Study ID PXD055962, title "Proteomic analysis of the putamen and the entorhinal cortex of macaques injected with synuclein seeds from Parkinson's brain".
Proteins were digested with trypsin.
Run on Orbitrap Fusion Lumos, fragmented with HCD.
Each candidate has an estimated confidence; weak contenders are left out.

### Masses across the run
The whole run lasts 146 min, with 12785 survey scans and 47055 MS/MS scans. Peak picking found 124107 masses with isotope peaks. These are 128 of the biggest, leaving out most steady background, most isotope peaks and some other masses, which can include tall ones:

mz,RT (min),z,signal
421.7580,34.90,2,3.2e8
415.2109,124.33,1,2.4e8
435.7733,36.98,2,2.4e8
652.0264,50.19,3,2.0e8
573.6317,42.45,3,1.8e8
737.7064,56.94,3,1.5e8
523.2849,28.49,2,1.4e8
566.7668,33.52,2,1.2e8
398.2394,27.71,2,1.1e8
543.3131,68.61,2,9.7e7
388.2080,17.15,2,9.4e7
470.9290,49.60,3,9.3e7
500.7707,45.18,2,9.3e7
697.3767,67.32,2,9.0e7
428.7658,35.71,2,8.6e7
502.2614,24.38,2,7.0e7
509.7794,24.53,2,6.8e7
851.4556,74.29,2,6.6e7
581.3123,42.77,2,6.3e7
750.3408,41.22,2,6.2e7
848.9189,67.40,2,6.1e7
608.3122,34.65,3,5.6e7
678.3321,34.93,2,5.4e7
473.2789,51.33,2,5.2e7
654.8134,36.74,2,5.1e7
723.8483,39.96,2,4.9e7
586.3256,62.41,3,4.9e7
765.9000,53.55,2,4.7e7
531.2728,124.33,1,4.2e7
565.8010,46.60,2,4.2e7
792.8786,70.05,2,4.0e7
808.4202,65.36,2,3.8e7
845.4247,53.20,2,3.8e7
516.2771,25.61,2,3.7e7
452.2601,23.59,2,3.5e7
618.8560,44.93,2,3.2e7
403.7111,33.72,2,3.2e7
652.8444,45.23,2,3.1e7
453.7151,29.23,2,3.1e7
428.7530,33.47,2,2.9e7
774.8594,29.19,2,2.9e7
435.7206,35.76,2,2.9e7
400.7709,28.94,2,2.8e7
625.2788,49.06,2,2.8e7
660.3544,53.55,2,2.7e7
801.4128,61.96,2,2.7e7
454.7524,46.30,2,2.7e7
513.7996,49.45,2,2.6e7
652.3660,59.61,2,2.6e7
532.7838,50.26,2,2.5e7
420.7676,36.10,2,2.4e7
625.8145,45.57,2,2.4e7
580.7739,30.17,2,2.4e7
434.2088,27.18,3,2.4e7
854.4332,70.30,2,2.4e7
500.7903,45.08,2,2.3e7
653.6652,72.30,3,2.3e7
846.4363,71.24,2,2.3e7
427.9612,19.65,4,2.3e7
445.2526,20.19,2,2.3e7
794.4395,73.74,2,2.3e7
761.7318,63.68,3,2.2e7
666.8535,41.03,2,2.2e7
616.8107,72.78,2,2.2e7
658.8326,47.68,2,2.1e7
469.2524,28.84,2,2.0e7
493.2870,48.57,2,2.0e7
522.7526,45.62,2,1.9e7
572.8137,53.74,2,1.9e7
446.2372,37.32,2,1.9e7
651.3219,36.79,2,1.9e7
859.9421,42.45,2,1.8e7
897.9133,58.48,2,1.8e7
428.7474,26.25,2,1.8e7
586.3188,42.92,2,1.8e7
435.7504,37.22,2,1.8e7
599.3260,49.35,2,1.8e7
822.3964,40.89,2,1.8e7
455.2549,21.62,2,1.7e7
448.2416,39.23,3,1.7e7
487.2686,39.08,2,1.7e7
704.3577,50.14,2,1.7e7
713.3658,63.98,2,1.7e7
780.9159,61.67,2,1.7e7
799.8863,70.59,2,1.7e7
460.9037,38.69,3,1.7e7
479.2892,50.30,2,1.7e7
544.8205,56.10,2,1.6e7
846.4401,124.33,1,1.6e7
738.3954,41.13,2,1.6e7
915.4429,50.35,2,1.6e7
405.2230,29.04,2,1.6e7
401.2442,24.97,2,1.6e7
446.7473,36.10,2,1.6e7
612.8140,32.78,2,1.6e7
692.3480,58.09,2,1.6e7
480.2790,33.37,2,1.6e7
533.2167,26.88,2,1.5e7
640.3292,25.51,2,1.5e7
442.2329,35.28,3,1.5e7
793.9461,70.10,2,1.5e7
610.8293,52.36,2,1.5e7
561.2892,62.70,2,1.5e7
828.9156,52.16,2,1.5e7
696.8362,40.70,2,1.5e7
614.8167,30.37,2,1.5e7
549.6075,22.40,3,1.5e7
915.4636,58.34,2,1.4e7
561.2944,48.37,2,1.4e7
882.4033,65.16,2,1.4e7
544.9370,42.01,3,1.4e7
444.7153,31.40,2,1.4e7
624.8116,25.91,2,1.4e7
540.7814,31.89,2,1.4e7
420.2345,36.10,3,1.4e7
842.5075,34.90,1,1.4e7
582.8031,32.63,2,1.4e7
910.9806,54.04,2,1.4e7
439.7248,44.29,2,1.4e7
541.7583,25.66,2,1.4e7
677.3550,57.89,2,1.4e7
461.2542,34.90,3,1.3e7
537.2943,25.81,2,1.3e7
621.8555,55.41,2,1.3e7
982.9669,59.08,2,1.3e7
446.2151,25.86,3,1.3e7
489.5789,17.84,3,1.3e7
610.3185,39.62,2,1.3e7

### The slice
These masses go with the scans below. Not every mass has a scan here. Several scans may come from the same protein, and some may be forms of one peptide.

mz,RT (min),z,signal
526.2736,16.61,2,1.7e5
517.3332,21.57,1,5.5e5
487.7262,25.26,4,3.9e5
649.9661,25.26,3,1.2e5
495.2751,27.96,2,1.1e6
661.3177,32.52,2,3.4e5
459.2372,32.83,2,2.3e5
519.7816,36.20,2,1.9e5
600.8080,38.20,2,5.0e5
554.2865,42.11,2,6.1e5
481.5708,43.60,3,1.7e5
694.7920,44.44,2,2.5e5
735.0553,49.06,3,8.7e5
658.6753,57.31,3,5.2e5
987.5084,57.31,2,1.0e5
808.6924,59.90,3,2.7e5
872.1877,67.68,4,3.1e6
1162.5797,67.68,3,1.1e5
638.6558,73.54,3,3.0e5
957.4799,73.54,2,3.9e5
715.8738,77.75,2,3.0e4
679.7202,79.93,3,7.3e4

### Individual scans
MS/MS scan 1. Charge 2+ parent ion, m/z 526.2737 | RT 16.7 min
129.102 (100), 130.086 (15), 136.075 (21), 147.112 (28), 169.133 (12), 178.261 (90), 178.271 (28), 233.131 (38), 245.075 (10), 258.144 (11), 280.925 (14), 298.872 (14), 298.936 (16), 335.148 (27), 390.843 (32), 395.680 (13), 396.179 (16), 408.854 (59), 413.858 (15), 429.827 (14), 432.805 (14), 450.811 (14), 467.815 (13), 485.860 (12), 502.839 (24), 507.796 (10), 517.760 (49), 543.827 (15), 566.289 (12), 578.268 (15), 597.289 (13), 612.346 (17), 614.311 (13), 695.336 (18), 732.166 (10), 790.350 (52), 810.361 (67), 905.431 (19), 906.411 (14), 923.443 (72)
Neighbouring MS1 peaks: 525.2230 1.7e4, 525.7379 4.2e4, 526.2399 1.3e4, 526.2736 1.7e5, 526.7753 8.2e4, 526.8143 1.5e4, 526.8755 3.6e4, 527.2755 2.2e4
Best hit: KLDEQYQK (0.99)
Marked peaks: {"y1-H2O": 129.102, "y1-NH3": 130.086, "imm Y": 136.075, "y1": 147.112, "y2-NH3": 258.144, "prec-NH3++": 517.760, "y4": 566.289, "b5-NH3": 597.289, "b5": 614.311, "y5": 695.336, "y6": 810.361, "b7": 905.431, "y7-NH3": 906.411, "y7": 923.443}

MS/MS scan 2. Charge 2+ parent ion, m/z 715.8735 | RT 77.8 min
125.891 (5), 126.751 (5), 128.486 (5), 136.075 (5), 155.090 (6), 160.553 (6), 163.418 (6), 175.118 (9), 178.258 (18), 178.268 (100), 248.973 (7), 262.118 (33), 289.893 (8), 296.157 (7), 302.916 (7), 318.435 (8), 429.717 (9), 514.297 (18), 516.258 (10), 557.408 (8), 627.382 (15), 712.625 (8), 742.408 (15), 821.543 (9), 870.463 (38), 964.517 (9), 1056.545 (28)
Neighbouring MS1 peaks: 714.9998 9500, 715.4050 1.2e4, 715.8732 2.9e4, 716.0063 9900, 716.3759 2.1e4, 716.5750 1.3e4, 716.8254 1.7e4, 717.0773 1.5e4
Best hit: FNLWQDLPEIR (0.99)
Marked peaks: {"y1": 175.118, "b2": 262.118, "y4": 514.297, "y5": 627.382, "y6": 742.408, "y7": 870.463, "y8": 1056.545}

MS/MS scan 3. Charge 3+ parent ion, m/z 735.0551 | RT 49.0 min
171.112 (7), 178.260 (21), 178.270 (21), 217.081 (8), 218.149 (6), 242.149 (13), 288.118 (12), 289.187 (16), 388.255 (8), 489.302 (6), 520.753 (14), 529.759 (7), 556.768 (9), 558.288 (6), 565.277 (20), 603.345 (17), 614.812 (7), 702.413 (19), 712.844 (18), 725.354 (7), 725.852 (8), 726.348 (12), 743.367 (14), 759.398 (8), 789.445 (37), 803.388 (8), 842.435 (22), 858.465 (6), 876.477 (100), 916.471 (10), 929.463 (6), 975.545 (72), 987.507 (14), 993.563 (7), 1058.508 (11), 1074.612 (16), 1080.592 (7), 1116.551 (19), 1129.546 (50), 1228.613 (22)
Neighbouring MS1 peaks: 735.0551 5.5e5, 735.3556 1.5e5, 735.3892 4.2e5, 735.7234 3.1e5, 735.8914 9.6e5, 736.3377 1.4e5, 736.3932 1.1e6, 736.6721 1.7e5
Best hit: TKEQANAVSEAVVSSVNTVAAK (0.99)
Marked peaks: {"internal SE": 217.081, "y2": 218.149, "internal SEA": 288.118, "y3": 289.187, "y4": 388.255, "y5": 489.302, "b10-H2O++": 520.753, "b10++": 529.759, "b11-NH3++": 556.768, "b5": 558.288, "b11++": 565.277, "y6": 603.345, "b12++": 614.812, "y7": 702.413, "b7-H2O": 725.354, "b7": 743.367, "y8": 789.445, "b8": 842.435, "y9-H2O": 858.465, "y9": 876.477, "b9": 929.463, "y10": 975.545, "y20++": 987.507, "b10": 1058.508, "y11": 1074.612, "b11": 1129.546, "b12": 1228.613}
Apparently also in the isolation window: VAAIEALNDGELQK (2+), giving b2 171.112, b3 242.149, y7 803.388, y8 916.471, y10 1116.551

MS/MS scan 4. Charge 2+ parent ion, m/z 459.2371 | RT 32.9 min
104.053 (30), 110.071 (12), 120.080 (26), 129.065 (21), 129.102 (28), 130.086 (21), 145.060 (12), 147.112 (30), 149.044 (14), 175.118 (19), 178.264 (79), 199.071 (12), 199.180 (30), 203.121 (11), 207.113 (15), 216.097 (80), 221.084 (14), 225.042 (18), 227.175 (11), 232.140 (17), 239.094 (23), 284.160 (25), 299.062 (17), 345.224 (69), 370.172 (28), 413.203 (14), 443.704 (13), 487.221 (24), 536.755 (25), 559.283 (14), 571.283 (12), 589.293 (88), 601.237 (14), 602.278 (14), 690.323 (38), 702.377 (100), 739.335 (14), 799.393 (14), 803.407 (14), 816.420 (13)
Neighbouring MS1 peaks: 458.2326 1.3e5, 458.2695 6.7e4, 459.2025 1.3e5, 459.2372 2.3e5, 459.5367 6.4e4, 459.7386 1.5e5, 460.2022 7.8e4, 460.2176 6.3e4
Best hit: TNLEDIGR (0.99)
Marked peaks: {"y1": 175.118, "b2-NH3": 199.071, "b2": 216.097, "y2": 232.140, "y3": 345.224, "y5-H2O": 571.283, "y5": 589.293, "y6": 702.377, "y7-NH3": 799.393, "y7": 816.420}

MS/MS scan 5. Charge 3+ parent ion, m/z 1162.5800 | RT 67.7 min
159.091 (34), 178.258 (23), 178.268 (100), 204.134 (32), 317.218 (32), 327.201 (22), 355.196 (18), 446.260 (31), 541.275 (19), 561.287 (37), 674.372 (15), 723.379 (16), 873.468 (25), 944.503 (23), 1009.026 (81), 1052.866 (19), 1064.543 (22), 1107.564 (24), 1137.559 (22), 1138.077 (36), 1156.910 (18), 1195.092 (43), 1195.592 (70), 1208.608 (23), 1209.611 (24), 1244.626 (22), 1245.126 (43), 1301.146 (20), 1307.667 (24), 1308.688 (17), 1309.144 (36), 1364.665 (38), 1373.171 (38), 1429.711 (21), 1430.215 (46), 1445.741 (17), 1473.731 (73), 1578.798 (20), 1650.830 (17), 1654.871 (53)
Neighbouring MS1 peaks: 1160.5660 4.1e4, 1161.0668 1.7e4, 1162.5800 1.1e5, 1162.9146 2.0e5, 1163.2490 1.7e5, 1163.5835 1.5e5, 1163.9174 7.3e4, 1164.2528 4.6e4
Best hit: WSGPLSLQEVDEQPQHPLHVTYAGAALDELGK (0.99)
Marked peaks: {"imm W": 159.091, "y2": 204.134, "y3": 317.218, "internal SGPL": 355.196, "y4": 446.260, "b5": 541.275, "y5": 561.287, "y6": 674.372, "b7-H2O": 723.379, "y9": 873.468, "y10": 944.503, "y19++": 1009.026, "y20-NH3++": 1064.543, "y11": 1107.564, "prec-NH3+++": 1156.910, "y22++": 1195.092, "y22++ 13C": 1195.592, "y12": 1208.608, "y12 13C": 1209.611, "y23++": 1244.626, "y23++ 13C": 1245.126, "y13": 1307.667, "y24++": 1309.144, "y25-NH3++": 1364.665, "y25++": 1373.171, "y26++": 1429.711, "y26++ 13C": 1430.215, "y16": 1654.871}

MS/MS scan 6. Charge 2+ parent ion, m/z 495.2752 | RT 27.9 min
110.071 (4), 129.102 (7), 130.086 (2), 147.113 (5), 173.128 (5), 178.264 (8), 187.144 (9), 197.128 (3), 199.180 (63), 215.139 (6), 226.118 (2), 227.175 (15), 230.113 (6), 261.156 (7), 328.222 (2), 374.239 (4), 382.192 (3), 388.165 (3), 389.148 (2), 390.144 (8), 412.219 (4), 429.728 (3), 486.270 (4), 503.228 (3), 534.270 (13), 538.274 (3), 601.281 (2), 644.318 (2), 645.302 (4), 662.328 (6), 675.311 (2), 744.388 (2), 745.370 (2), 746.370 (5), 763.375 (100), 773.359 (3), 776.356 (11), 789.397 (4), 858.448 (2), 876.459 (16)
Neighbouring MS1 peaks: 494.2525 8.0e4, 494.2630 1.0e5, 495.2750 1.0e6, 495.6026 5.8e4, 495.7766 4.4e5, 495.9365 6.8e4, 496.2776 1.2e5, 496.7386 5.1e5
Best hit: IITQC[+57.0215]LNK (0.99)
Marked peaks: {"y1-H2O": 129.102, "y1-NH3": 130.086, "y1": 147.113, "internal IT-CO": 187.144, "internal IT-H2O": 197.128, "a2": 199.180, "internal IT": 215.139, "b2": 227.175, "internal TQ": 230.113, "y2": 261.156, "b3": 328.222, "y3": 374.239, "y6++": 382.192, "internal C[+57.0215]LN": 388.165, "internal TQC[+57.0215]": 390.144, "y7-H2O++": 429.728, "prec-H2O++": 486.270, "internal ITQC[+57.0215]": 503.228, "y4": 534.270, "y5-NH3": 645.302, "y5": 662.328, "y6-H2O": 745.370, "y6": 763.375, "y7-H2O": 858.448, "y7": 876.459}

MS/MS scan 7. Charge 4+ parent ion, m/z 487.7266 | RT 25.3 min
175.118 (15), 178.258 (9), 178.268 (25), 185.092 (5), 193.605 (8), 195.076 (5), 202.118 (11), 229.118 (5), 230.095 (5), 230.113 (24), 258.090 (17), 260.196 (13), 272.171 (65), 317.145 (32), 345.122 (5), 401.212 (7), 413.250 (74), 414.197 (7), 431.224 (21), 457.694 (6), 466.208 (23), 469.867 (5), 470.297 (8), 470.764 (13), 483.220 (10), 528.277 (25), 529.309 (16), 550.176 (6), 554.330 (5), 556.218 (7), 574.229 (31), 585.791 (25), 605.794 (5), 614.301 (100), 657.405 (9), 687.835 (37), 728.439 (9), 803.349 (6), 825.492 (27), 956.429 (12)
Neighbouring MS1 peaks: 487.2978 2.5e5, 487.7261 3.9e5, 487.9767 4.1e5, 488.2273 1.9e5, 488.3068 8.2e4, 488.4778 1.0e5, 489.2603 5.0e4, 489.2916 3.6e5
Best hit: TQSPC[+57.0215]FGDDDPAKKEPR (0.99)
Marked peaks: {"y1": 175.118, "internal SP": 185.092, "a2": 202.118, "internal PC[+57.0215]-CO": 230.095, "b2": 230.113, "internal PC[+57.0215]": 258.090, "y2": 272.171, "b3": 317.145, "internal SPC[+57.0215]": 345.122, "y3": 401.212, "y7++": 413.250, "b4": 414.197, "y8++": 470.764, "prec-H2O++++": 483.220, "y9++": 528.277, "y4": 529.309, "internal PAKKE": 554.330, "b5-H2O": 556.218, "b5": 574.229, "y10++": 585.791, "y11++": 614.301, "y5": 657.405, "y12++": 687.835, "y6": 728.439, "y7": 825.492}

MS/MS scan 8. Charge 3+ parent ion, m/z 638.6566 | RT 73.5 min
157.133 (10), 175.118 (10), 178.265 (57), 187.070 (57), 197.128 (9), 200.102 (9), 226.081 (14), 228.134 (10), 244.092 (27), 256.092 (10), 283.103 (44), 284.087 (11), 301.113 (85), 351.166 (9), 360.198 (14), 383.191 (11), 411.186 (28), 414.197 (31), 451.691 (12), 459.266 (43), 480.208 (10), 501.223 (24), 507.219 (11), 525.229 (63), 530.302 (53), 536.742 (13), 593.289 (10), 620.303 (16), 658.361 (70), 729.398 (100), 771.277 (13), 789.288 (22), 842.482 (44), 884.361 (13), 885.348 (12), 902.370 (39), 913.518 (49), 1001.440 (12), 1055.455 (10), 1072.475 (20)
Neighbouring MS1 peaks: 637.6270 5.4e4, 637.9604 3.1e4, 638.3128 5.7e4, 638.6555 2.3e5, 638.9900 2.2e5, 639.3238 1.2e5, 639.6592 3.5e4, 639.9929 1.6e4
Best hit: NEEDATELVALAQAVNAR (0.99)
Marked peaks: {"y1": 175.118, "internal DA": 187.070, "internal AQ": 200.102, "b2-H2O": 226.081, "b2": 244.092, "y3": 360.198, "y4": 459.266, "y5": 530.302, "y6": 658.361, "y7": 729.398, "b7-H2O": 771.277, "b7": 789.288, "y8": 842.482, "b8-H2O": 884.361, "b8-NH3": 885.348, "b8": 902.370, "y9": 913.518, "b9": 1001.440, "b10-NH3": 1055.455, "b10": 1072.475}

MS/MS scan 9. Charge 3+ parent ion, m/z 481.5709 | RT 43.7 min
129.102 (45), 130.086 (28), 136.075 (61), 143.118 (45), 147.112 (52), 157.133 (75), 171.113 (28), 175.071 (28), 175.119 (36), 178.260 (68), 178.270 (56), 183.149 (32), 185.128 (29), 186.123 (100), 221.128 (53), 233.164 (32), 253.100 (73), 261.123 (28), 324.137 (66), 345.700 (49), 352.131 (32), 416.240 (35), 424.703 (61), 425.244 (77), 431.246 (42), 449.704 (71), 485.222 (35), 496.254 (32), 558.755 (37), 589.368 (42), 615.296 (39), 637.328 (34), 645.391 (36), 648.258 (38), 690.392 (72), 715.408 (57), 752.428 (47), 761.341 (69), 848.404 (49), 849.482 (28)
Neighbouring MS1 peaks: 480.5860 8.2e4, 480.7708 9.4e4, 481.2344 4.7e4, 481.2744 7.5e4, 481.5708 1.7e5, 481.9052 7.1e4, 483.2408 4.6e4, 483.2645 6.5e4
Best hit: NVLFAHLDDNER (0.99)
Marked peaks: {"y1": 175.119, "a2": 186.123, "y7++": 449.704, "y8++": 485.222, "y9++": 558.755, "y10++": 615.296, "y5": 648.258, "y6": 761.341}

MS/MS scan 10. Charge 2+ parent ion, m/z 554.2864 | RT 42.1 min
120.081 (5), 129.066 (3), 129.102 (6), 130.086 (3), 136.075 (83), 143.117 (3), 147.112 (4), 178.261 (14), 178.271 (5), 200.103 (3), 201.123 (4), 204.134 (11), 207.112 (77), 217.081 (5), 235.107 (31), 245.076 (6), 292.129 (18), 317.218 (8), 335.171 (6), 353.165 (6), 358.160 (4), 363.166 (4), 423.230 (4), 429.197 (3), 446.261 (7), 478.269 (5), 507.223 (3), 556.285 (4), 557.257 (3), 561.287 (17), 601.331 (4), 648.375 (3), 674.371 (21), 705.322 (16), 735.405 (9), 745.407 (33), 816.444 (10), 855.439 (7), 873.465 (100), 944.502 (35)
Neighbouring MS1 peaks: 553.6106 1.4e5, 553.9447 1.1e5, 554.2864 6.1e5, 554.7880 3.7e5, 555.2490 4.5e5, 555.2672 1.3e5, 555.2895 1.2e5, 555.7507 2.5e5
Compared with scan 5, the neutral mass is about 2378.16 Da lighter. The peaks in common include that scan's y2, y3, y4, y5, y6, y9 and y10.
Best hit: YAGAALDELGK (0.99)
Marked peaks: {"internal AG": 129.066, "y1-H2O": 129.102, "y1-NH3": 130.086, "imm Y": 136.075, "y1": 147.112, "internal AGA": 200.103, "y2": 204.134, "a2": 207.112, "internal DE-CO": 217.081, "b2": 235.107, "internal DE": 245.076, "b3": 292.129, "y3": 317.218, "a4": 335.171, "internal LDE": 358.160, "b4": 363.166, "internal ALDE": 429.197, "y4": 446.261, "y5": 561.287, "y6": 674.371, "y7": 745.407, "y8": 816.444, "y9": 873.465, "y10": 944.502}

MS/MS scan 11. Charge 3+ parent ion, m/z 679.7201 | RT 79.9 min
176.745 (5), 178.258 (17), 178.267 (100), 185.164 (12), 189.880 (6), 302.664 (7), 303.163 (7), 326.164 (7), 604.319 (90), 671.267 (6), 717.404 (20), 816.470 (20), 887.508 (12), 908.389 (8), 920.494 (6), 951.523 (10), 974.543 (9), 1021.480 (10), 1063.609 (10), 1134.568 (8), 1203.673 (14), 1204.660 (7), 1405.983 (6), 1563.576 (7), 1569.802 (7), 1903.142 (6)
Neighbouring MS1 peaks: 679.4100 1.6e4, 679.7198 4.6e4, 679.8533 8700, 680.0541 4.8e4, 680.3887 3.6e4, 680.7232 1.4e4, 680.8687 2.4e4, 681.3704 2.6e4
Best hit: VLGDIHTTLLSAVIPNAFR (0.90)
Marked peaks: {"a2": 185.164, "y5++": 302.664, "y5": 604.319, "y6": 717.404, "y7": 816.470, "y8": 887.508, "y9": 974.543, "b10": 1063.609, "b12-H2O": 1203.673}

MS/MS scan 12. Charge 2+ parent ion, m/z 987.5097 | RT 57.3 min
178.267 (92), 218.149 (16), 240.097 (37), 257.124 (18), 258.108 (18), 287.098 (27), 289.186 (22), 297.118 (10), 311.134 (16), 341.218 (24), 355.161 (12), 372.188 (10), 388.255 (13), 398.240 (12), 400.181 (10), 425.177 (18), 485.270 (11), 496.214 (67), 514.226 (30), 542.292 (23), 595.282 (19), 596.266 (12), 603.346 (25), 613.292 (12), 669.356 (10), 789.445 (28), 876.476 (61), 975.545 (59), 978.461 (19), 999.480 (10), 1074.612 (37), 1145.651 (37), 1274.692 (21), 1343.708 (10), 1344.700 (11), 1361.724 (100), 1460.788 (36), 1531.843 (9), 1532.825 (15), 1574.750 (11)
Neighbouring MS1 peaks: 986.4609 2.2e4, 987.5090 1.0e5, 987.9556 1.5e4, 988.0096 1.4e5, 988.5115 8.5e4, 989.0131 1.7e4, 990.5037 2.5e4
Relative to scan 3, this peptide measures about 229.14 Da lighter. Recurring here: that scan's y2, y3, y4, y6, y8, y9, y10 and y11. Moved by the same mass: that scan's b7 to 514.226 (b5 here), b8 to 613.292 (b6 here), b12 to 999.480 (b10 here).
Best hit: EQANAVSEAVVSSVNTVAAK (0.99)
Marked peaks: {"y2": 218.149, "b2-H2O": 240.097, "internal ANA": 257.124, "b2": 258.108, "y3": 289.186, "b3-H2O": 311.134, "internal NAVS": 372.188, "y4": 388.255, "b4-H2O": 425.177, "b5-H2O": 496.214, "b5": 514.226, "b6-H2O": 595.282, "b6-NH3": 596.266, "y6": 603.346, "b6": 613.292, "y8": 789.445, "y9": 876.476, "y10": 975.545, "b10": 999.480, "y11": 1074.612, "y12": 1145.651, "y13": 1274.692, "y14-H2O": 1343.708, "y14-NH3": 1344.700, "y14": 1361.724, "y15": 1460.788, "y16": 1531.843}

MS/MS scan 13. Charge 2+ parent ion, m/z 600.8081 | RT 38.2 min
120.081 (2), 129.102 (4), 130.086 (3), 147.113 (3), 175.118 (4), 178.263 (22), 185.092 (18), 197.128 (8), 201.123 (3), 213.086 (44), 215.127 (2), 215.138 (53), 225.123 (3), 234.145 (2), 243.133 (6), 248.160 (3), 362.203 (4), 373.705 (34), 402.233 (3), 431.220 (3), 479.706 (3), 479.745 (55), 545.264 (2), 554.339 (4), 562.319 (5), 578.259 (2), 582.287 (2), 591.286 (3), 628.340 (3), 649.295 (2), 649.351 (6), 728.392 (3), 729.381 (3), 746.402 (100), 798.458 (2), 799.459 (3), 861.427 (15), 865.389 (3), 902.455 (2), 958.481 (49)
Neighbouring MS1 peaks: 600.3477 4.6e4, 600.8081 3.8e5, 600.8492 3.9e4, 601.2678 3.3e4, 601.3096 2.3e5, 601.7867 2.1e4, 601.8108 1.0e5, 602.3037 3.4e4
Best hit: EIPDPSSINTK (0.99)
Marked peaks: {"y1-H2O": 129.102, "y1-NH3": 130.086, "y1": 147.113, "internal PS": 185.092, "internal SI": 201.123, "internal PD": 213.086, "a2": 215.138, "b2-H2O": 225.123, "b2": 243.133, "y2": 248.160, "y3": 362.203, "y7++": 373.705, "y8++": 431.220, "y9++": 479.745, "y5": 562.319, "y6": 649.351, "y7-H2O": 728.392, "y7-NH3": 729.381, "y7": 746.402, "y8": 861.427, "y9": 958.481}

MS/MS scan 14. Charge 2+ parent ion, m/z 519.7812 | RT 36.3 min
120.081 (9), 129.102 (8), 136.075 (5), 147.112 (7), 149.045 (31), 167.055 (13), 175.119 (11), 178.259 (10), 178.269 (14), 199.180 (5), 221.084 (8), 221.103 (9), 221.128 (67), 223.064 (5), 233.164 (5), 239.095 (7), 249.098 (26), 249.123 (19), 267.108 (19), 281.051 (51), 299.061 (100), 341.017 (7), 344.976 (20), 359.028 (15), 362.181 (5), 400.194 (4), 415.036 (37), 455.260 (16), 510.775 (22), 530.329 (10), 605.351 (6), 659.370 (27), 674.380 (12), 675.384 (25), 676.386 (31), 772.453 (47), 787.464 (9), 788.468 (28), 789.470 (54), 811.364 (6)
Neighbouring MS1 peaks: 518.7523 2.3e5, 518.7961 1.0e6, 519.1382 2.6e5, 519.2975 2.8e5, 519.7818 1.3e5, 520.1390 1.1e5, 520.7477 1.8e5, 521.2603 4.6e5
Best hit: EHIEELLR (0.99)
Marked peaks: {"y1": 175.119, "b2-H2O": 249.098, "b2": 267.108, "b3-H2O": 362.181, "y7++": 455.260, "prec-H2O++": 510.775, "y4": 530.329, "y5": 659.370, "y6": 772.453}

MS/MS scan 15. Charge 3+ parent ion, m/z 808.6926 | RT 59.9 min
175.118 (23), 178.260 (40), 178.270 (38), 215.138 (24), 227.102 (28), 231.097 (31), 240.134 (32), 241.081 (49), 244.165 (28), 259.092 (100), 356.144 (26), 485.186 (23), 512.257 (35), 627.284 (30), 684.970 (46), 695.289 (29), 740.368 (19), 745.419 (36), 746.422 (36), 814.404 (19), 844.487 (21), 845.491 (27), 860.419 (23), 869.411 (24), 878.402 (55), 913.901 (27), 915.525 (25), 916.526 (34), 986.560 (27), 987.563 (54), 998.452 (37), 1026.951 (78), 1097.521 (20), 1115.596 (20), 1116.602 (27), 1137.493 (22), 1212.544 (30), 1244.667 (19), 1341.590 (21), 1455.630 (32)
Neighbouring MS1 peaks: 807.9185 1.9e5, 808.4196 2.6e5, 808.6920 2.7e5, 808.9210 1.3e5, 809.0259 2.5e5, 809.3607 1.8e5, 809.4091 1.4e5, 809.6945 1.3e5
Best hit: EEIPEEELNEDVEEIDHAER (0.99)
Marked peaks: {"y1": 175.118, "internal PE": 227.102, "a2": 231.097, "b2-H2O": 241.081, "b2": 259.092, "internal PEE": 356.144, "internal PEEE": 485.186, "y4": 512.257, "y5": 627.284, "y17+++": 684.970, "y6": 740.368, "y7": 869.411, "y15++": 913.901, "y8": 998.452, "y17++": 1026.951, "y9": 1097.521, "y11": 1341.590, "y12": 1455.630}
Apparently also in the isolation window: EIEQEAAVELSQLR (2+), giving y6 745.419, y7 844.487, y8 915.525, y9 986.560, y10 1115.596

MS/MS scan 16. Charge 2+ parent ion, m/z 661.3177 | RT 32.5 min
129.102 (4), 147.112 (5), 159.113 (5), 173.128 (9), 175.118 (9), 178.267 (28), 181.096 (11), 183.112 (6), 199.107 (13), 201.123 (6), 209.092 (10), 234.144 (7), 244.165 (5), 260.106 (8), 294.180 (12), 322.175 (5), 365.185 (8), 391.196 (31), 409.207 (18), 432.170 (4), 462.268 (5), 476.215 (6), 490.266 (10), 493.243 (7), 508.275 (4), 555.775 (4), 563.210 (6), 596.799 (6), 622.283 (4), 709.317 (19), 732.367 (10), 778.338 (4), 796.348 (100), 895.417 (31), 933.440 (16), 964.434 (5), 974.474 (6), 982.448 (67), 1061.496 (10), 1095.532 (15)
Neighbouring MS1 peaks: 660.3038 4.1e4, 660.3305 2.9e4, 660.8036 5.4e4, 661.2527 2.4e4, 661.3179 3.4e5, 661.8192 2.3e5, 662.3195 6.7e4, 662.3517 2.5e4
Best hit: EPISVSSEQMSK (0.99)
Marked peaks: {"y1-H2O": 129.102, "y1": 147.112, "internal IS-CO": 173.128, "internal IS-H2O": 183.112, "a2": 199.107, "internal IS": 201.123, "b2-H2O": 209.092, "y2": 234.144, "internal QM": 260.106, "b3-H2O": 322.175, "y3": 365.185, "b4-H2O": 409.207, "internal SSEQ": 432.170, "y4-NH3": 476.215, "y4": 493.243, "b5-H2O": 508.275, "y11++": 596.799, "y5": 622.283, "y6": 709.317, "y7-H2O": 778.338, "y7": 796.348, "y8": 895.417, "y9-H2O": 964.434, "y9": 982.448, "y10": 1095.532}

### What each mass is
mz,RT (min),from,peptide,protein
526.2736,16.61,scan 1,KLDEQYQK,VBP1
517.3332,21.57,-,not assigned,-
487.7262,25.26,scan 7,TQSPC[+57.0215]FGDDDPAKKEPR,Secernin 1 (A0A096MSI2)
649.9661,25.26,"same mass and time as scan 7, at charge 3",TQSPC[+57.0215]FGDDDPAKKEPR,Secernin 1 (A0A096MSI2)
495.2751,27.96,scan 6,IITQC[+57.0215]LNK,NDUFS2
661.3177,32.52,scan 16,EPISVSSEQMSK,CA2
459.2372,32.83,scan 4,TNLEDIGR,TSFM
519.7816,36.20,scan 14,EHIEELLR,COP9 signalosome complex subunit 2 (A0A8I5N1Q0)
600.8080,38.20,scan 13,EIPDPSSINTK,ATP2B2
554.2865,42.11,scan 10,YAGAALDELGK,PEBP1
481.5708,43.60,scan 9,NVLFAHLDDNER,PRKAR1B
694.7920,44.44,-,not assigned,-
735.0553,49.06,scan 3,TKEQANAVSEAVVSSVNTVAAK,Gamma-synuclein (A0A096P4D2)
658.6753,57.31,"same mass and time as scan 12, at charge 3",EQANAVSEAVVSSVNTVAAK,Gamma-synuclein (A0A096P4D2)
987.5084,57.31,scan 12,EQANAVSEAVVSSVNTVAAK,Gamma-synuclein (A0A096P4D2)
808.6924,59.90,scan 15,EEIPEEELNEDVEEIDHAER,ATP2B2
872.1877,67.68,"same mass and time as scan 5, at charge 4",WSGPLSLQEVDEQPQHPLHVTYAGAALDELGK,PEBP1
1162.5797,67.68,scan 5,WSGPLSLQEVDEQPQHPLHVTYAGAALDELGK,PEBP1
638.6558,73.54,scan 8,NEEDATELVALAQAVNAR,UBA1
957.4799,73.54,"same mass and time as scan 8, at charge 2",NEEDATELVALAQAVNAR,UBA1
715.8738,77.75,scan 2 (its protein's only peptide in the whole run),FNLWQDLPEIR,DH domain-containing protein (A0A8I5NV02) (rests on one peptide)
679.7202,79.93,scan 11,VLGDIHTTLLSAVIPNAFR,GDAP1L1

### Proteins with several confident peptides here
- Scans 3 and 12: 2 peptides of Gamma-synuclein (A0A096P4D2, Papio anubis). These scans cover residues 59-80 of its 127 residues.
- Scans 5 and 10: 2 peptides of Phosphatidylethanolamine-binding protein 1 (PEBP1, A0A2I3LVY0, Papio anubis). These scans cover residues 8-39 of its 187 residues.
- Scans 13 and 15: 2 peptides of Calcium-transporting ATPase (ATP2B2, A0A2I3LLL0, Papio anubis). These scans cover residues 523-533 and 1102-1121 of its 1243 residues.